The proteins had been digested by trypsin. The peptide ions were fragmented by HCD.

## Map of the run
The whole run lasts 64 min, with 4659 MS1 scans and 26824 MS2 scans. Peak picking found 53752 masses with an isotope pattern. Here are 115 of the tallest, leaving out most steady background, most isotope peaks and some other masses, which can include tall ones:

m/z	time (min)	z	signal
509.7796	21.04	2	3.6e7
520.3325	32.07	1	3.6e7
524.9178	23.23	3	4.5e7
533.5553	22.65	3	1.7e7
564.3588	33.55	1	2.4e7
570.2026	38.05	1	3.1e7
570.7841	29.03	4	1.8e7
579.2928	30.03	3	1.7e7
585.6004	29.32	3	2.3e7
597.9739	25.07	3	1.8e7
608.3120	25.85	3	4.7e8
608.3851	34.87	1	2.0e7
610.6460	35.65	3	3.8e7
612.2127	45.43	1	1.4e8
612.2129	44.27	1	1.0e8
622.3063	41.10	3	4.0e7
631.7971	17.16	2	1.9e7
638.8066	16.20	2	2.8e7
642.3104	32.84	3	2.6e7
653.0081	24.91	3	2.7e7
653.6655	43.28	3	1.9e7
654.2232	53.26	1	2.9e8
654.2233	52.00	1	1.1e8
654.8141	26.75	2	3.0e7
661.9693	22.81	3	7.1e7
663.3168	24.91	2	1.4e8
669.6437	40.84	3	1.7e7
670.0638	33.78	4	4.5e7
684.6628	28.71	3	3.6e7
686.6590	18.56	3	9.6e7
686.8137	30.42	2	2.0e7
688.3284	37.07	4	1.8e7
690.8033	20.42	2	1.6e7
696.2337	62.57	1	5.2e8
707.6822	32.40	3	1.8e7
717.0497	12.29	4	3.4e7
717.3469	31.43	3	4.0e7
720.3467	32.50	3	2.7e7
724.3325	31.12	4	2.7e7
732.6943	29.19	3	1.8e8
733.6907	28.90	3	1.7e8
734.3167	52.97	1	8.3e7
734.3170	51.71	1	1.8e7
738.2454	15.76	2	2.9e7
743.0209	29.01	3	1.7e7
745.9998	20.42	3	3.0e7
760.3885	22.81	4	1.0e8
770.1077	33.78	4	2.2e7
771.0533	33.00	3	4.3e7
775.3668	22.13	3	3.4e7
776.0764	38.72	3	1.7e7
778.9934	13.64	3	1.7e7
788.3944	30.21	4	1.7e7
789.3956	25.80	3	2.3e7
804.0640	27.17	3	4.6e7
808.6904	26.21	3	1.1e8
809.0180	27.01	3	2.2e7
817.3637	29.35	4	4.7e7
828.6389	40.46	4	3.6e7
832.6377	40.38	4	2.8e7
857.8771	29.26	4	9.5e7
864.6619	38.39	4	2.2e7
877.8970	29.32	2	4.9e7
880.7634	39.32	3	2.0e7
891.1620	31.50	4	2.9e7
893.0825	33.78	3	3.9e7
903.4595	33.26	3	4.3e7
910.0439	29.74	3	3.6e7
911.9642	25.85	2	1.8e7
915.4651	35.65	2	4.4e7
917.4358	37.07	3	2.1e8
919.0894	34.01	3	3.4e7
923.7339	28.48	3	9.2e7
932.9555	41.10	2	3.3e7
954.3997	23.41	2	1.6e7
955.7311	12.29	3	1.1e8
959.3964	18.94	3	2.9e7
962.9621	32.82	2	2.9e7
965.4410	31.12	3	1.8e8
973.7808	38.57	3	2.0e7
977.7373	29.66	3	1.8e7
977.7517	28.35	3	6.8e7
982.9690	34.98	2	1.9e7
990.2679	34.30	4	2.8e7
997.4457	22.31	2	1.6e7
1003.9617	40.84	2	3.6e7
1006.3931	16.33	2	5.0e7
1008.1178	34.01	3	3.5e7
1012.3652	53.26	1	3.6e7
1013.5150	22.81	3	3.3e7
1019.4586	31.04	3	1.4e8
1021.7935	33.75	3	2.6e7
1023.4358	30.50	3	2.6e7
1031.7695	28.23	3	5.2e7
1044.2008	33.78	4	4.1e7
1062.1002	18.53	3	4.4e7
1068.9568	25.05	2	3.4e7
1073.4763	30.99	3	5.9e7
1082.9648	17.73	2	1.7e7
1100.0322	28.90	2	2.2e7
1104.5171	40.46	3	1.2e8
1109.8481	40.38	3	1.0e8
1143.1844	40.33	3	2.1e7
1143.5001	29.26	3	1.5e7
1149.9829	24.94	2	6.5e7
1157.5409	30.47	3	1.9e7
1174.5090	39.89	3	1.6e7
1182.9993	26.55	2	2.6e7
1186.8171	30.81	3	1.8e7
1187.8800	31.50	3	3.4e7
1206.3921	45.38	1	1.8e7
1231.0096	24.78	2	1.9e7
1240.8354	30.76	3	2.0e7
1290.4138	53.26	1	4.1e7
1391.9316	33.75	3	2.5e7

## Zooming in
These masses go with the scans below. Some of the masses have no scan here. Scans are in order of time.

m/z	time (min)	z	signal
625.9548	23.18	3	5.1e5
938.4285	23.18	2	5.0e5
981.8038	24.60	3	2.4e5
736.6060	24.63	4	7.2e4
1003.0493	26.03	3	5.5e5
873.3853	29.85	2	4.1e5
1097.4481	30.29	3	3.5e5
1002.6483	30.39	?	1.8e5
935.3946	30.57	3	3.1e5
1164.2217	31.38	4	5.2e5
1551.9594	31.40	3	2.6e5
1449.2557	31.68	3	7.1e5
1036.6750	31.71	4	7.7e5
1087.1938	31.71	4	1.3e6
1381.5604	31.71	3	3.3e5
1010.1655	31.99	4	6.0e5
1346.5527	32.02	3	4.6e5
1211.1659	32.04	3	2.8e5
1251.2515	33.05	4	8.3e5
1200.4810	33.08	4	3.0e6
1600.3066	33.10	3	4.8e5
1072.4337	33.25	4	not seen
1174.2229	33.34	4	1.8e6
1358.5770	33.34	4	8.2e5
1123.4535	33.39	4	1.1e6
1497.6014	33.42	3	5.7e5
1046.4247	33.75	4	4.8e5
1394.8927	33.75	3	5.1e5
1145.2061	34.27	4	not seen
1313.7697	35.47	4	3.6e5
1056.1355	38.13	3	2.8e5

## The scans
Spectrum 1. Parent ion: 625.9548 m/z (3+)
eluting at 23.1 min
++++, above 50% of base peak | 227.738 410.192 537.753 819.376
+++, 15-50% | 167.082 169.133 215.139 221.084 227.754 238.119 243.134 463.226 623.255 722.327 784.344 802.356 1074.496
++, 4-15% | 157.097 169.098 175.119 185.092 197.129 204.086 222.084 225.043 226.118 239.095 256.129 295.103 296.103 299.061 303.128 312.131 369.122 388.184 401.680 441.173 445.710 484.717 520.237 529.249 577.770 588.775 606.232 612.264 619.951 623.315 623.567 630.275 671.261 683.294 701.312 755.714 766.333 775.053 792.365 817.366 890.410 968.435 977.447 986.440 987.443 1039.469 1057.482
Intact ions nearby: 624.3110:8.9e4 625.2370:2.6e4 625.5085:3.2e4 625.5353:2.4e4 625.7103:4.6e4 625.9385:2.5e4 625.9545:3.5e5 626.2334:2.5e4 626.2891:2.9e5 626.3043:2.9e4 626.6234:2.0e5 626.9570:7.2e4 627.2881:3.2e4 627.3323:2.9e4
Peak annotations: {"int PS-28": 157.097, "int PS-18": 167.082, "int AP": 169.098, "int PV-28": 169.133, "y1": 175.119, "int PS": 185.092, "int PV": 197.129, "a2": 215.139, "int PSA-18": 238.119, "b2": 243.134, "int PSA": 256.129, "y6-18^2+": 303.128, "y6^2+": 312.131, "y8-17^2+": 401.680, "y8^2+": 410.192, "y9^2+": 445.710, "y5": 463.226, "y11^2+": 537.753, "y6-17": 606.232, "b7-18": 612.264, "p-18^3+": 619.951, "y6": 623.255, "b7": 630.275, "b8-18": 683.294, "b8": 701.312, "y7": 722.327, "b9-18": 784.344, "b9": 802.356, "y18^2+": 817.366, "y8": 819.376, "y9": 890.410, "b11-18": 968.435, "y10": 977.447, "b11": 986.440, "b11 isotope": 987.443, "b12-18": 1039.469, "b12": 1057.482, "y11": 1074.496}
Potential peptides:
1. IEGSN(deam)GAATPSAPVC(cam)GSGSR, highly likely

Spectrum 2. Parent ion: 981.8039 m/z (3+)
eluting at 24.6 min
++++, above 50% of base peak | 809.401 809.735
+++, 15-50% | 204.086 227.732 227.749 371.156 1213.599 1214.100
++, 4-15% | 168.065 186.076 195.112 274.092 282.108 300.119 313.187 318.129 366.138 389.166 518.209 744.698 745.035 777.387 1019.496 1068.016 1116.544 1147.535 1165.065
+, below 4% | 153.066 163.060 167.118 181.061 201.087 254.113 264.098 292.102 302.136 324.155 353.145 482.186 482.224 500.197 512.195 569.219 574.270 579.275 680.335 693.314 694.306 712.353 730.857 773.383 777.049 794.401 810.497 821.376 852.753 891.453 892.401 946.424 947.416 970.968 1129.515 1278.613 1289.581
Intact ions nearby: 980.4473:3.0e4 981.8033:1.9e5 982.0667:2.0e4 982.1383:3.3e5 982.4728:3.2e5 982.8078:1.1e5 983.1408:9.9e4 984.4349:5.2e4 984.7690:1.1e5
Peak annotations: {"b3-18": 300.119, "int TAE": 302.136, "int PSK": 313.187, "b3": 318.129, "int EPP": 324.155, "b4-18": 371.156, "b4": 389.166, "y12^2+": 482.224, "b5-18": 500.197, "b5": 518.209, "y14^2+": 574.270, "y6": 579.275, "y8": 693.314, "b7-18": 694.306, "y19^2+": 809.401, "y10": 821.376, "y11": 892.401, "y12-17": 946.424, "y22^2+": 970.968, "y23^2+": 1019.496, "y24^2+": 1068.016, "y25^2+": 1116.544, "y14-18": 1129.515, "y14": 1147.535, "y26^2+": 1165.065, "y27^2+": 1213.599, "y27^2+ isotope": 1214.100}
Potential peptides:
1. (ac)-SSTAEPPPPPPPESAPSKPSAAGAGGSSSGNK, highly likely

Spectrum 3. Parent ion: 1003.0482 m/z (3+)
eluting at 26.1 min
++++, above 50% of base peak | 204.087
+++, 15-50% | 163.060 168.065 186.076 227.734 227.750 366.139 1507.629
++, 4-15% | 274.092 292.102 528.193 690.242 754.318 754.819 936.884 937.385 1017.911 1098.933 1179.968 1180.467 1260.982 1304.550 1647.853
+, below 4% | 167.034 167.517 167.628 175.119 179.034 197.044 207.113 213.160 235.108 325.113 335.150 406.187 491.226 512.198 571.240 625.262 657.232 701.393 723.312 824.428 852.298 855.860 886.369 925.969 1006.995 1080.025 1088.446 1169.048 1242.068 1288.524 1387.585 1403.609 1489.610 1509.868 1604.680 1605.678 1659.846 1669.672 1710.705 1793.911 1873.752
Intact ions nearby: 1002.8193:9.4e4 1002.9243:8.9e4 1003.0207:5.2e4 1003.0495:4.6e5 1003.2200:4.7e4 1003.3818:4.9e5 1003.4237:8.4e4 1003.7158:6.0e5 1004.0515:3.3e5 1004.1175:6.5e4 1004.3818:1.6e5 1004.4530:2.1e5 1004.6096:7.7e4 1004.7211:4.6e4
Peak annotations: {"ox HexNAc-2H2O": 168.065, "y1": 175.119, "ox HexNAc-H2O": 186.076, "ox HexNAc": 204.087, "a2": 207.113, "b2": 235.108, "y2": 335.150, "ox HexHexNAc": 366.139, "y3": 406.187, "b5": 491.226, "ox Hex2HexNAc": 528.193, "Y1^2+": 754.318, "Y1^2+ isotope": 754.819, "Y2^2+": 855.860, "Y3^2+": 936.884, "Y3^2+ isotope": 937.385, "Y4^2+": 1017.911, "Y5^2+": 1098.933, "Y0": 1304.550, "Y1": 1507.629, "Y2": 1710.705}
Potential peptides:
1. SFANAMYNAC(cam)R carrying about 1703 Da of N-glycan of unsettled composition, highly likely

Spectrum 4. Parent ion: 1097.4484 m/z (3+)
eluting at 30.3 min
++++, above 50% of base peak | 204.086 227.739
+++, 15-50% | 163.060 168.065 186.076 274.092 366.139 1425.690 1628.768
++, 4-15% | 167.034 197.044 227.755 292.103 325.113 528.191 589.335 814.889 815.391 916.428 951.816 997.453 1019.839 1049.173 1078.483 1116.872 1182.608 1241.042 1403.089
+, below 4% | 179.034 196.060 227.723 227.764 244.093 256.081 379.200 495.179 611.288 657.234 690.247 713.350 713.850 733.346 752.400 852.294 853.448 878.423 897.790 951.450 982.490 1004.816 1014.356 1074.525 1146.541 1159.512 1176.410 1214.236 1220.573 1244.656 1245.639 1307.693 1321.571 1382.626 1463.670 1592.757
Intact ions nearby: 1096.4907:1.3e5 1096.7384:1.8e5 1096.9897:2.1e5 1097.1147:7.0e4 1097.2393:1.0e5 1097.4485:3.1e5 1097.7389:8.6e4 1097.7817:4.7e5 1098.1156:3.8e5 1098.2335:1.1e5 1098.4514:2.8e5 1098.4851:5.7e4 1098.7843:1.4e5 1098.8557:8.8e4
Peak annotations: {"ox HexNAc-2H2O": 168.065, "ox HexNAc-H2O": 186.076, "ox HexNAc": 204.086, "b2": 244.093, "ox HexHexNAc": 366.139, "y3": 379.200, "ox Hex2HexNAc": 528.191, "y5": 589.335, "Y2^3+": 611.288, "Y0^2+": 713.350, "Y0^2+ isotope": 713.850, "y6": 752.400, "Y1^2+": 814.889, "Y1^2+ isotope": 815.391, "y7": 853.448, "Y2^2+": 916.428, "y8": 982.490, "Y3^2+": 997.453, "Y4^2+": 1078.483, "Y5^2+": 1159.512, "y10": 1182.608, "Y0": 1425.690, "Y1": 1628.768}
Potential peptides:
1. NESLETYPLTMK with an N-glycan of about 1865 Da, composition not settled, highly likely

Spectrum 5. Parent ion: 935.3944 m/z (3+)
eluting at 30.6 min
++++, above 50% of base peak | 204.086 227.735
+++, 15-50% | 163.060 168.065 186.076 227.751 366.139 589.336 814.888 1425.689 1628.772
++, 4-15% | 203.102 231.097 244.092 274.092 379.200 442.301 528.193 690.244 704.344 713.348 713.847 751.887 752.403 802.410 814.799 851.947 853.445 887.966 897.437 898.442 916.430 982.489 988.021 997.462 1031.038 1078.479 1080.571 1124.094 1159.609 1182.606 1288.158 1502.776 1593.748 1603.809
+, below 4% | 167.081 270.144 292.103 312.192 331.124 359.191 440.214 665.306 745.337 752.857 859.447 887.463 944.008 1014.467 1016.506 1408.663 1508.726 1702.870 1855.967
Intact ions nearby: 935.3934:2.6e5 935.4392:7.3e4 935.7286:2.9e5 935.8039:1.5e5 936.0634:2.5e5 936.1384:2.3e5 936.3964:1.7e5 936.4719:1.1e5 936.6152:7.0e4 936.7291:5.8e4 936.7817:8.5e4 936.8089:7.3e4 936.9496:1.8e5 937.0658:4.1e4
Peak annotations: {"ox HexNAc-2H2O": 168.065, "ox HexNAc-H2O": 186.076, "int ET-28": 203.102, "ox HexNAc": 204.086, "int ET": 231.097, "b2": 244.092, "int PLT": 312.192, "b3": 331.124, "ox HexHexNAc": 366.139, "y3": 379.200, "ox Hex2HexNAc": 528.193, "y5": 589.336, "Y3^3+": 665.306, "Y0^2+": 713.348, "Y0^2+ isotope": 713.847, "y6": 752.403, "Y1^2+": 814.888, "y7": 853.445, "Y2^2+": 916.430, "y8": 982.489, "Y3^2+": 997.462, "Y4^2+": 1078.479, "y10": 1182.606, "Y0": 1425.689, "Y1": 1628.772}
Potential peptides:
1. NESLETYPLTMK carrying about 1378 Da of N-glycan of unsettled composition, highly likely

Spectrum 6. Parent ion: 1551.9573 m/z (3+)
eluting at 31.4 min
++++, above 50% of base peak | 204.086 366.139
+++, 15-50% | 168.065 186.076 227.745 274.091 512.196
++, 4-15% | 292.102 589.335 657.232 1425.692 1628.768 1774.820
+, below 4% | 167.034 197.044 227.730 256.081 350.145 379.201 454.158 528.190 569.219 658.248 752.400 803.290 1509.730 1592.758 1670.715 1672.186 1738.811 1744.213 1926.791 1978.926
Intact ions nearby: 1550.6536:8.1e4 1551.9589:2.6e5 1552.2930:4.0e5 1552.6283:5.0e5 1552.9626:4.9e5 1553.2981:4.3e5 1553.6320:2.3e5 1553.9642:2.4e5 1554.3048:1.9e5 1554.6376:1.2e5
Peak annotations: {"ox HexNAc-2H2O": 168.065, "ox HexNAc-H2O": 186.076, "ox HexNAc": 204.086, "ox NeuAc-H2O": 274.091, "ox NeuAc": 292.102, "ox HexHexNAc": 366.139, "y3": 379.201, "ox HexHexNAcFuc": 512.196, "ox Hex2HexNAc": 528.190, "y5": 589.335, "ox HexHexNAcNeuAc": 657.232, "y6": 752.400, "Y0": 1425.692, "Y1": 1628.768, "Y1+Fuc": 1774.820}
Potential peptides:
1. NESLETYPLTMK plus an N-glycan near 3227 Da; its composition is open, taking the precursor as the M+1 isotope peak, highly likely

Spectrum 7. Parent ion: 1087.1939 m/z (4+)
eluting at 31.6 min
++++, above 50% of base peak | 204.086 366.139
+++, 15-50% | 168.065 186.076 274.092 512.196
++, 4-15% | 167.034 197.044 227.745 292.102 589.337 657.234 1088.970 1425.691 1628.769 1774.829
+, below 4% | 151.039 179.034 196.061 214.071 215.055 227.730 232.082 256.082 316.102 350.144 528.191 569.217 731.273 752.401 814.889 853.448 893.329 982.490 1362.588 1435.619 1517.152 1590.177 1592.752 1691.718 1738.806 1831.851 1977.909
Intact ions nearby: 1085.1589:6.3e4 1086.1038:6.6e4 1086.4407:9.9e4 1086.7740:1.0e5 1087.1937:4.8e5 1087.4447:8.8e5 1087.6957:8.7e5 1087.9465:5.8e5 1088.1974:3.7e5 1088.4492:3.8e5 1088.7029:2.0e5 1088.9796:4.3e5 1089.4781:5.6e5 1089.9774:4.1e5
Peak annotations: {"ox HexNAc-2H2O": 168.065, "ox HexNAc-H2O": 186.076, "ox HexNAc": 204.086, "ox NeuAc-H2O": 274.092, "ox NeuAc": 292.102, "ox HexHexNAc": 366.139, "ox HexHexNAcFuc": 512.196, "ox Hex2HexNAc": 528.191, "y5": 589.337, "ox HexHexNAcNeuAc": 657.234, "y6": 752.401, "Y1^2+": 814.889, "y7": 853.448, "y8": 982.490, "Y0": 1425.691, "Y1": 1628.769, "Y1+Fuc": 1774.829, "Y2": 1831.851, "Y2+Fuc": 1977.909}
Potential peptides:
1. N(HexNAc6Hex6Fuc1NeuAc2)ESLETYPLTMK via the M+1 peak, highly likely

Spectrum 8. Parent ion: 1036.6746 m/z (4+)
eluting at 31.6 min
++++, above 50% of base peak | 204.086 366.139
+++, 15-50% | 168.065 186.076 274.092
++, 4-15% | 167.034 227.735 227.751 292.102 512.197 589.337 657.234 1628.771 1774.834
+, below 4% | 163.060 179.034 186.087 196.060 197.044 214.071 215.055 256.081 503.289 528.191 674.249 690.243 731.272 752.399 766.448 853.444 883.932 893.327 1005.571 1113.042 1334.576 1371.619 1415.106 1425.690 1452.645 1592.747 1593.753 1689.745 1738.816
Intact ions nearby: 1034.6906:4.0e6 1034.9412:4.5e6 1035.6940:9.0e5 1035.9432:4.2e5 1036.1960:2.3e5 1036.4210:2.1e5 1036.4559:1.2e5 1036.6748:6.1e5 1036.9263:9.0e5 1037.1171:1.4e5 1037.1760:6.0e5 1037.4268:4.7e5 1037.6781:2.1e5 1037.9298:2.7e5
Peak annotations: {"ox HexNAc-2H2O": 168.065, "ox HexNAc-H2O": 186.076, "ox HexNAc": 204.086, "ox NeuAc-H2O": 274.092, "ox NeuAc": 292.102, "ox HexHexNAc": 366.139, "ox HexHexNAcFuc": 512.197, "ox Hex2HexNAc": 528.191, "y5": 589.337, "ox HexHexNAcNeuAc": 657.234, "y6": 752.399, "y7": 853.444, "Y0": 1425.690, "Y1": 1628.771, "Y1+Fuc": 1774.834}
Potential peptides:
1. N(HexNAc5Hex6Fuc1NeuAc2)ESLETYPLTMK via the M+2 peak, highly likely

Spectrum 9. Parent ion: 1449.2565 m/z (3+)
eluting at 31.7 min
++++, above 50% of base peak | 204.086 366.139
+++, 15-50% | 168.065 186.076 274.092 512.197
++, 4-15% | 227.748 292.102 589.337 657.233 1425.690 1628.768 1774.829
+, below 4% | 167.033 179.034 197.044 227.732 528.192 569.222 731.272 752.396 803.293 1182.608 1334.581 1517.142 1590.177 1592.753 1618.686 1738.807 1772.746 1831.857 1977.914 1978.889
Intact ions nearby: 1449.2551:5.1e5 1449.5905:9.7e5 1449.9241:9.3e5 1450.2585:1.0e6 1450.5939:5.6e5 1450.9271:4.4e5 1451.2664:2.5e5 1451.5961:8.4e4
Peak annotations: {"ox HexNAc-2H2O": 168.065, "ox HexNAc-H2O": 186.076, "ox HexNAc": 204.086, "ox NeuAc-H2O": 274.092, "ox NeuAc": 292.102, "ox HexHexNAc": 366.139, "ox HexHexNAcFuc": 512.197, "ox Hex2HexNAc": 528.192, "y5": 589.337, "ox HexHexNAcNeuAc": 657.233, "y6": 752.396, "y10": 1182.608, "Y0": 1425.690, "Y1": 1628.768, "Y1+Fuc": 1774.829, "Y2": 1831.857, "Y2+Fuc": 1977.914}
Potential peptides:
1. N(HexNAc6Hex6Fuc1NeuAc2)ESLETYPLTMK via the M+1 peak, highly likely

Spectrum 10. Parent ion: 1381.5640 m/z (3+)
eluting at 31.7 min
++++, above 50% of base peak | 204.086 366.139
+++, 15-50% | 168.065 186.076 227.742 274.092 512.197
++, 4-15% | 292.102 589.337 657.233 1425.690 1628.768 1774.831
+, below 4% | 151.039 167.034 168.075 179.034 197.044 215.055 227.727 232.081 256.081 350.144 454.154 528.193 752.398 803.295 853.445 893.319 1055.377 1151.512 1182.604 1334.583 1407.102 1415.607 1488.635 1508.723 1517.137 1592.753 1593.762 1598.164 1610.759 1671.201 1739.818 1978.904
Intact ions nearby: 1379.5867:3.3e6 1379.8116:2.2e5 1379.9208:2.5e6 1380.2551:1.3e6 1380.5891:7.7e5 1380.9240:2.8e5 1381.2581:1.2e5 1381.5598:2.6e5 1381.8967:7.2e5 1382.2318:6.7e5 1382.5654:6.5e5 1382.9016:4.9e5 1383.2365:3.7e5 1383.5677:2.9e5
Peak annotations: {"ox HexNAc-2H2O": 168.065, "ox HexNAc-H2O": 186.076, "ox HexNAc": 204.086, "ox NeuAc-H2O": 274.092, "ox NeuAc": 292.102, "ox HexHexNAc": 366.139, "ox HexHexNAcFuc": 512.197, "ox Hex2HexNAc": 528.193, "y5": 589.337, "ox HexHexNAcNeuAc": 657.233, "y6": 752.398, "y7": 853.445, "y10": 1182.604, "Y0": 1425.690, "Y1": 1628.768, "Y1+Fuc": 1774.831}
Potential peptides:
1. N(HexNAc5Hex6Fuc1NeuAc2)ESLETYPLTMK via the M+1 peak, highly likely

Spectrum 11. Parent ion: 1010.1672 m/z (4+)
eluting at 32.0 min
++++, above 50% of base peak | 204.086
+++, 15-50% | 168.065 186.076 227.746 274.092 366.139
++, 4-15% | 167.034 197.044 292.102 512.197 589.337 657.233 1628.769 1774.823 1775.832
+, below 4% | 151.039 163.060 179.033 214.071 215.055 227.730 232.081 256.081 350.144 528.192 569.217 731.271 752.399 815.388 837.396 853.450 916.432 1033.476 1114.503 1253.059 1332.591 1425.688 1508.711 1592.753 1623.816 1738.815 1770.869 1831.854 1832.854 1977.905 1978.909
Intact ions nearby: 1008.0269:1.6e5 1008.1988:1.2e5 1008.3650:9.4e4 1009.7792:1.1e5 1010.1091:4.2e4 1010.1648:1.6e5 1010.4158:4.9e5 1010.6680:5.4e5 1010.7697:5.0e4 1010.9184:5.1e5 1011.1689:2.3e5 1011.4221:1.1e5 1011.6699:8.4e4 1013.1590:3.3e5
Peak annotations: {"ox HexNAc-2H2O": 168.065, "ox HexNAc-H2O": 186.076, "ox HexNAc": 204.086, "ox NeuAc-H2O": 274.092, "ox NeuAc": 292.102, "ox HexHexNAc": 366.139, "ox HexHexNAcFuc": 512.197, "ox Hex2HexNAc": 528.192, "y5": 589.337, "ox HexHexNAcNeuAc": 657.233, "y6": 752.399, "y7": 853.450, "Y2^2+": 916.432, "Y0": 1425.688, "Y1": 1628.769, "Y1+Fuc": 1774.823, "Y1+Fuc isotope": 1775.832, "Y2": 1831.854, "Y2 isotope": 1832.854, "Y2+Fuc": 1977.905, "Y2+Fuc isotope": 1978.909}
Potential peptides:
1. NESLETYPLTMK carrying about 2612 Da of N-glycan of unsettled composition, highly likely

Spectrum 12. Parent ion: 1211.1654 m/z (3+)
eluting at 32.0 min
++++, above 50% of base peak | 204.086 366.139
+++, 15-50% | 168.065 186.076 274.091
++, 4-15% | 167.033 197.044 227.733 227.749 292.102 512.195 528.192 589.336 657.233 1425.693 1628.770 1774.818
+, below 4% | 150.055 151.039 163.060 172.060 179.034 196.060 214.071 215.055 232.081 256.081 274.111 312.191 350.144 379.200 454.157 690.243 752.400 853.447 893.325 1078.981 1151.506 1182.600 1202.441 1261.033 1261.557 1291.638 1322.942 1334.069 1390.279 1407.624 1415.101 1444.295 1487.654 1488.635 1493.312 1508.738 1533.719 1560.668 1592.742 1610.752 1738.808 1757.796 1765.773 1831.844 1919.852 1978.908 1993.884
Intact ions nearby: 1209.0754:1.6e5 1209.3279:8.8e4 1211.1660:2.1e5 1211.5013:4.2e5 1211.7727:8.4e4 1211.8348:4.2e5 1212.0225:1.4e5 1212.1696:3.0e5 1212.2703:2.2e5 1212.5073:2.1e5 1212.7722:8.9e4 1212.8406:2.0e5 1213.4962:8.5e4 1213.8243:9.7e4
Peak annotations: {"ox HexNAc-2H2O": 168.065, "ox HexNAc-H2O": 186.076, "ox HexNAc": 204.086, "ox NeuAc-H2O": 274.091, "ox NeuAc": 292.102, "int PLT": 312.191, "ox HexHexNAc": 366.139, "y3": 379.200, "ox HexHexNAcFuc": 512.195, "ox Hex2HexNAc": 528.192, "y5": 589.336, "ox HexHexNAcNeuAc": 657.233, "y6": 752.400, "y7": 853.447, "y10": 1182.600, "Y0": 1425.693, "Y1": 1628.770, "Y1+Fuc": 1774.818, "Y2": 1831.844, "Y3": 1993.884}
Potential peptides:
1. NESLETYPLTMK, glycosylated (about 2206 Da of glycan, composition uncertain), highly likely

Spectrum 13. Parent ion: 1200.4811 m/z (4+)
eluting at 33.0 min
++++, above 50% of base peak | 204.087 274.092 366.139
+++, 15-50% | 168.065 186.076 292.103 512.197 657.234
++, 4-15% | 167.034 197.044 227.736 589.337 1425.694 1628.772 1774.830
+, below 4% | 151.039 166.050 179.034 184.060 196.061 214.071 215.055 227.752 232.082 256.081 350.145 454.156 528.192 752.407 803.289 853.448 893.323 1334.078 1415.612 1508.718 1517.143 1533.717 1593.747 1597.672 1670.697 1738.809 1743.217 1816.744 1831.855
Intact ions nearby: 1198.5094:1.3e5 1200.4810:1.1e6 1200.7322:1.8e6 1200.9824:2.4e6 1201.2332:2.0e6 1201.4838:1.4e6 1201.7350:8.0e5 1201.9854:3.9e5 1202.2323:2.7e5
Peak annotations: {"ox HexNAc-2H2O": 168.065, "ox HexNAc-H2O": 186.076, "ox HexNAc": 204.087, "ox NeuAc-H2O": 274.092, "ox NeuAc": 292.103, "ox HexHexNAc": 366.139, "ox HexHexNAcFuc": 512.197, "ox Hex2HexNAc": 528.192, "y5": 589.337, "ox HexHexNAcNeuAc": 657.234, "y6": 752.407, "y7": 853.448, "Y0": 1425.694, "Y1": 1628.772, "Y1+Fuc": 1774.830, "Y2": 1831.855}
Potential peptides:
1. N(HexNAc6Hex7Fuc1NeuAc3)ESLETYPLTMK via the M+1 peak, highly likely

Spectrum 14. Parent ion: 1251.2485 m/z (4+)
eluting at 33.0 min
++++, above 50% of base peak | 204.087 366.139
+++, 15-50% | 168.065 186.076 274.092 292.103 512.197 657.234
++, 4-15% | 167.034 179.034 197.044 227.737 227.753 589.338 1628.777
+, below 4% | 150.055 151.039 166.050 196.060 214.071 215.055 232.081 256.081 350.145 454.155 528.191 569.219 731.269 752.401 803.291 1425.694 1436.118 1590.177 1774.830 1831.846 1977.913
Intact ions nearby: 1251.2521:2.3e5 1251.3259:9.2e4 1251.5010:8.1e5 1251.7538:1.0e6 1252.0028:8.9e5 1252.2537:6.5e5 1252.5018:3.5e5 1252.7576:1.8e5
Peak annotations: -
Potential peptides: not identified

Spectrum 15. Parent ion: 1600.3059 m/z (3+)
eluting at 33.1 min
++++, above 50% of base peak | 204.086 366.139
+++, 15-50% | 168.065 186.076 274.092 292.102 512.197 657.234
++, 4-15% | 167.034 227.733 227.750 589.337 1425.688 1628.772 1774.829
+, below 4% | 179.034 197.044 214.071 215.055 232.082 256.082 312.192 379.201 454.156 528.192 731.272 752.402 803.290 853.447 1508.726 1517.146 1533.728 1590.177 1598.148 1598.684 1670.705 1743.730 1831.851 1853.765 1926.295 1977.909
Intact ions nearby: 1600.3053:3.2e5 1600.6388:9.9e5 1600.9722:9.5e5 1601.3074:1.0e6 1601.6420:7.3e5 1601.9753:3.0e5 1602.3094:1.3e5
Peak annotations: {"ox HexNAc-2H2O": 168.065, "ox HexNAc-H2O": 186.076, "ox HexNAc": 204.086, "ox NeuAc-H2O": 274.092, "ox NeuAc": 292.102, "int PLT": 312.192, "ox HexHexNAc": 366.139, "y3": 379.201, "ox HexHexNAcFuc": 512.197, "ox Hex2HexNAc": 528.192, "y5": 589.337, "ox HexHexNAcNeuAc": 657.234, "y6": 752.402, "y7": 853.447, "Y0": 1425.688, "Y1": 1628.772, "Y1+Fuc": 1774.829, "Y2": 1831.851, "Y2+Fuc": 1977.909}
Potential peptides:
1. N(HexNAc6Hex7Fuc1NeuAc3)ESLETYPLTMK via the M+1 peak, highly likely

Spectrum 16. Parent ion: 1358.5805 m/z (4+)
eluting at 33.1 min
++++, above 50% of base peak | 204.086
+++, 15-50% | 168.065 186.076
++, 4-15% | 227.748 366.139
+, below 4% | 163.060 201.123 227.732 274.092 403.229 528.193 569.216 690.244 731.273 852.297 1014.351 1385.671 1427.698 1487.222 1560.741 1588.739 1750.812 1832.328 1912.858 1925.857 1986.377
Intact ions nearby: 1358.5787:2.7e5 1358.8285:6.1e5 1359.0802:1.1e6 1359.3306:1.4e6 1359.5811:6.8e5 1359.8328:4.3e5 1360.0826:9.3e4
Peak annotations: -
Potential peptides: unidentified

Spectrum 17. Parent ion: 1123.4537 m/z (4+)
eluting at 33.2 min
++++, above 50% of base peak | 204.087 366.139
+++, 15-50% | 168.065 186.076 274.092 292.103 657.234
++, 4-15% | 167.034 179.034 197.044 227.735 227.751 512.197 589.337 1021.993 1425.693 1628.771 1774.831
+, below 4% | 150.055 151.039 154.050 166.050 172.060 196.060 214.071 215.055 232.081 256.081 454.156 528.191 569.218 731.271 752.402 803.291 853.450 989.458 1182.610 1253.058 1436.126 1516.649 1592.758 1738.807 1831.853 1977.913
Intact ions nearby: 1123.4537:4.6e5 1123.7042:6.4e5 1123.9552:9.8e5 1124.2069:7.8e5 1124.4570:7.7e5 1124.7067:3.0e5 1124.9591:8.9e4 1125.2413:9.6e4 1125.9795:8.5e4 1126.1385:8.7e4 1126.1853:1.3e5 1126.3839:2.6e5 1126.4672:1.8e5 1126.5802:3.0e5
Peak annotations: {"ox HexNAc-2H2O": 168.065, "ox HexNAc-H2O": 186.076, "ox HexNAc": 204.087, "ox NeuAc-H2O": 274.092, "ox NeuAc": 292.103, "ox HexHexNAc": 366.139, "ox HexHexNAcFuc": 512.197, "ox Hex2HexNAc": 528.191, "y5": 589.337, "ox HexHexNAcNeuAc": 657.234, "y6": 752.402, "y7": 853.450, "Y2+Fuc^2+": 989.458, "y10": 1182.610, "Y0": 1425.693, "Y1": 1628.771, "Y1+Fuc": 1774.831, "Y2": 1831.853, "Y2+Fuc": 1977.913}
Potential peptides:
1. NESLETYPLTMK carrying about 3065 Da of N-glycan of unsettled composition, highly likely

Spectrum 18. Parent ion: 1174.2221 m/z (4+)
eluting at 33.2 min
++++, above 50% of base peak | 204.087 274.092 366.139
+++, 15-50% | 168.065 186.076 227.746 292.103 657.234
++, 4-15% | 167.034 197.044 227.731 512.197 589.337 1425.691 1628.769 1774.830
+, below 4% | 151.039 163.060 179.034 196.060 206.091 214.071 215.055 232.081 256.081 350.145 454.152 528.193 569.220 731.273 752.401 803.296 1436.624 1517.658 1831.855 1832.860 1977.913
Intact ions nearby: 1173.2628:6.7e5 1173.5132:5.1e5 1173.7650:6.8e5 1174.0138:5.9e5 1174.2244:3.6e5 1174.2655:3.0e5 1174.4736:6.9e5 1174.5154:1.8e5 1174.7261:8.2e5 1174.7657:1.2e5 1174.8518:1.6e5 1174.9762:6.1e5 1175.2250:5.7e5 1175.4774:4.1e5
Peak annotations: -
Potential peptides: unknown

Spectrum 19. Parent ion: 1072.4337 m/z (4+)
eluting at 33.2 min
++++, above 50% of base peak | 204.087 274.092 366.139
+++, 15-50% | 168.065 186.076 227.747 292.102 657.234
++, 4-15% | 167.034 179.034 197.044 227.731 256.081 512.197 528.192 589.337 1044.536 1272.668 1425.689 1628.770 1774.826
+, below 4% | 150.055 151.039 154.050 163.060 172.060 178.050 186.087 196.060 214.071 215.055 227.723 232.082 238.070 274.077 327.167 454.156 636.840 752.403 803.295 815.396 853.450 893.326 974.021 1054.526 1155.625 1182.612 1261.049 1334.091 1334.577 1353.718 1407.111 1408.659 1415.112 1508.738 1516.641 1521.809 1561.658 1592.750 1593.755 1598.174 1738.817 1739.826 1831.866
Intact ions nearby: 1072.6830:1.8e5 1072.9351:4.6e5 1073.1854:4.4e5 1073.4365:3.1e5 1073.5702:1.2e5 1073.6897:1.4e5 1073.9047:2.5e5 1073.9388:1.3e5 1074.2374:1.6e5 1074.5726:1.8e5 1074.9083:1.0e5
Peak annotations: {"ox HexNAc-2H2O": 168.065, "ox HexNAc-H2O": 186.076, "ox HexNAc": 204.087, "ox NeuAc-H2O": 274.092, "ox NeuAc": 292.102, "ox HexHexNAc": 366.139, "ox Hex2HexNAc": 528.192, "y5": 589.337, "ox HexHexNAcNeuAc": 657.234, "y6": 752.403, "y7": 853.450, "y10": 1182.612, "Y0": 1425.689, "Y1": 1628.770, "Y2": 1831.866}
Potential peptides:
1. NESLETYPLTMK, glycosylated (about 2861 Da of glycan, composition uncertain), highly likely

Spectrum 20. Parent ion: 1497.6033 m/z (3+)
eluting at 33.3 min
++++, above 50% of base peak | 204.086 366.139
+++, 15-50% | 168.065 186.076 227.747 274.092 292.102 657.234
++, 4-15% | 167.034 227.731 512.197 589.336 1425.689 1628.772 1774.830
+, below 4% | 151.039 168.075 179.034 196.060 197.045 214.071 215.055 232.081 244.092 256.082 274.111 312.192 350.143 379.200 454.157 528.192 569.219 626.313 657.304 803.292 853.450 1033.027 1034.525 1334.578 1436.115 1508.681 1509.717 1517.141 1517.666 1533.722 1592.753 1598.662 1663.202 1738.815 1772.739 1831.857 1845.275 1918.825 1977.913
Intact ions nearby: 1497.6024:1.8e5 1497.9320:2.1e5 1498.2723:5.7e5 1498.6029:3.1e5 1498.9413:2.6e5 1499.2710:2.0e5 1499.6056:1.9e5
Peak annotations: {"ox HexNAc-2H2O": 168.065, "ox HexNAc-H2O": 186.076, "ox HexNAc": 204.086, "b2": 244.092, "ox NeuAc-H2O": 274.092, "ox NeuAc": 292.102, "int PLT": 312.192, "ox HexHexNAc": 366.139, "y3": 379.200, "ox HexHexNAcFuc": 512.197, "ox Hex2HexNAc": 528.192, "y5": 589.336, "ox HexHexNAcNeuAc": 657.234, "y7": 853.450, "Y0": 1425.689, "Y1": 1628.772, "Y1+Fuc": 1774.830, "Y2": 1831.857, "Y2+Fuc": 1977.913}
Potential peptides:
1. NESLETYPLTMK, glycosylated (about 3065 Da of glycan, composition uncertain), highly likely

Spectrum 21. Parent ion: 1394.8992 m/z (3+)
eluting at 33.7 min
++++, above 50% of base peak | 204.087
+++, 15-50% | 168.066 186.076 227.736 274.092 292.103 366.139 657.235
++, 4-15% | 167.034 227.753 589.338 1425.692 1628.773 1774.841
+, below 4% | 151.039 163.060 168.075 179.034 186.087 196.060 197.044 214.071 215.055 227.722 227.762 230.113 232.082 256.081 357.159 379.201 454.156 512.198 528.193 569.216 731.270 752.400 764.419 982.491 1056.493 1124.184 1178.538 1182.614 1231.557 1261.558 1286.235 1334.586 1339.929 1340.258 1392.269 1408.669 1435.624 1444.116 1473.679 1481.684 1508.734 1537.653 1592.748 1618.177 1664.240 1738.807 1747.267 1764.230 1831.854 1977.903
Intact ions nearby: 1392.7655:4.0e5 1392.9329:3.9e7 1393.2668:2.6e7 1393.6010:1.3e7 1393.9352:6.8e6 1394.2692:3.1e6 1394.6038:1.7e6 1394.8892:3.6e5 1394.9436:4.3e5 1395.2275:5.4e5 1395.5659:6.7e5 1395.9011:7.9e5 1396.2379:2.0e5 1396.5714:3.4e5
Peak annotations: {"ox HexNAc-2H2O": 168.066, "ox HexNAc-H2O": 186.076, "ox HexNAc": 204.087, "ox NeuAc-H2O": 274.092, "ox NeuAc": 292.103, "ox HexHexNAc": 366.139, "y3": 379.201, "ox HexHexNAcFuc": 512.198, "ox Hex2HexNAc": 528.193, "y5": 589.338, "ox HexHexNAcNeuAc": 657.235, "y6": 752.400, "y8": 982.491, "y10": 1182.614, "Y0": 1425.692, "Y1": 1628.773, "Y1+Fuc": 1774.841, "Y2": 1831.854, "Y2+Fuc": 1977.903}
Potential peptides:
1. N(HexNAc6Hex5Fuc1NeuAc2)ESLETYPLTMK, highly likely

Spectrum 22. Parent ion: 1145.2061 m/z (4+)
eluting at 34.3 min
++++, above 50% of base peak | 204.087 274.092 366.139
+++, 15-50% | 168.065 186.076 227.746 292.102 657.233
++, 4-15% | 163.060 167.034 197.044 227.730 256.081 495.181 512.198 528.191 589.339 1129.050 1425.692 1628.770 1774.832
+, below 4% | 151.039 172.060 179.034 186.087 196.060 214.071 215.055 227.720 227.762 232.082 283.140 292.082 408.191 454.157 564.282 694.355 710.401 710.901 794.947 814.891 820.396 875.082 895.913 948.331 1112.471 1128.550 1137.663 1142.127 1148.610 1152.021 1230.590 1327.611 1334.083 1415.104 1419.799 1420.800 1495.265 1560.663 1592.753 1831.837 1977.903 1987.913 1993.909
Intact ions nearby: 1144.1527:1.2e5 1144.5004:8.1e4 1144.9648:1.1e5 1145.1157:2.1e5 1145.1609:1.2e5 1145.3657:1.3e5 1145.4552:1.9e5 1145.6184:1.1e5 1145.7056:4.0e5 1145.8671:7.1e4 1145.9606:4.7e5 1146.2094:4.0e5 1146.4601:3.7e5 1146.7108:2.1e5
Peak annotations: -
Potential peptides: unidentified

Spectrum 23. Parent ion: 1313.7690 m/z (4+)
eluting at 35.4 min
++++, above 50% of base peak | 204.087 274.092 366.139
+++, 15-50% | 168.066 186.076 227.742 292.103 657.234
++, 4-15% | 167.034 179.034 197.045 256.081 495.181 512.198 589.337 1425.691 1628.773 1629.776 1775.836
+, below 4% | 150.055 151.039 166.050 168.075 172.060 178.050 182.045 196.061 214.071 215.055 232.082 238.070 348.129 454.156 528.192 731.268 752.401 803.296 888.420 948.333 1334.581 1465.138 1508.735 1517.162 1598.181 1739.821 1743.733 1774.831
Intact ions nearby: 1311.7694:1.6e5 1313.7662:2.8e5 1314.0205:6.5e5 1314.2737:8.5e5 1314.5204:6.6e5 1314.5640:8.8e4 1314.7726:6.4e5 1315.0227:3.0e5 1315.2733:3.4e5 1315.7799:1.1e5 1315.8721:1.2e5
Peak annotations: -
Potential peptides: none found

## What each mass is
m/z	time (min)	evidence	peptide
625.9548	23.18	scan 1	IEGSN(deam)GAATPSAPVC(cam)GSGSR
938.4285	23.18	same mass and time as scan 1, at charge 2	IEGSN(deam)GAATPSAPVC(cam)GSGSR
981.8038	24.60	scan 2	(ac)-SSTAEPPPPPPPESAPSKPSAAGAGGSSSGNK
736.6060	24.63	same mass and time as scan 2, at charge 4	(ac)-SSTAEPPPPPPPESAPSKPSAAGAGGSSSGNK
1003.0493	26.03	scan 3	SFANAMYNAC(cam)R plus an N-glycan near 1703 Da; its composition is open
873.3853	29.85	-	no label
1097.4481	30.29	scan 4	NESLETYPLTMK carrying about 1865 Da of N-glycan of unsettled composition
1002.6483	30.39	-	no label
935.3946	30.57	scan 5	NESLETYPLTMK, glycosylated (about 1378 Da of glycan, composition uncertain)
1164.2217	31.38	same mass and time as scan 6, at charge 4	NESLETYPLTMK with an N-glycan of about 3227 Da, composition not settled, taking the precursor as the M+1 isotope peak
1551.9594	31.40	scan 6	NESLETYPLTMK plus an N-glycan near 3227 Da; its composition is open, taking the precursor as the M+1 isotope peak
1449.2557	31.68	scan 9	N(HexNAc6Hex6Fuc1NeuAc2)ESLETYPLTMK via the M+1 peak
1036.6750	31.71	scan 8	N(HexNAc5Hex6Fuc1NeuAc2)ESLETYPLTMK via the M+2 peak
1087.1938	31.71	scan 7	N(HexNAc6Hex6Fuc1NeuAc2)ESLETYPLTMK via the M+1 peak
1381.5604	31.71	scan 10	N(HexNAc5Hex6Fuc1NeuAc2)ESLETYPLTMK via the M+1 peak
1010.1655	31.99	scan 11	NESLETYPLTMK plus an N-glycan near 2612 Da; its composition is open
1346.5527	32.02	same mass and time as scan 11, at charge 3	NESLETYPLTMK, glycosylated (about 2612 Da of glycan, composition uncertain)
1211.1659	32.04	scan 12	NESLETYPLTMK carrying about 2206 Da of N-glycan of unsettled composition
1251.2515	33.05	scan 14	no label
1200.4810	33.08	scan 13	N(HexNAc6Hex7Fuc1NeuAc3)ESLETYPLTMK via the M+1 peak
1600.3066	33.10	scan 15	N(HexNAc6Hex7Fuc1NeuAc3)ESLETYPLTMK via the M+1 peak
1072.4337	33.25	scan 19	NESLETYPLTMK carrying about 2861 Da of N-glycan of unsettled composition
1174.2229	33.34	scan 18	no label
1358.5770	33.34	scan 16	no label
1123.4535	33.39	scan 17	NESLETYPLTMK, glycosylated (about 3065 Da of glycan, composition uncertain)
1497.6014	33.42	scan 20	NESLETYPLTMK, glycosylated (about 3065 Da of glycan, composition uncertain)
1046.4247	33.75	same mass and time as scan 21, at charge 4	N(HexNAc6Hex5Fuc1NeuAc2)ESLETYPLTMK
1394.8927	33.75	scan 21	N(HexNAc6Hex5Fuc1NeuAc2)ESLETYPLTMK
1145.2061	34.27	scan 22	no label
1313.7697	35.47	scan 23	no label
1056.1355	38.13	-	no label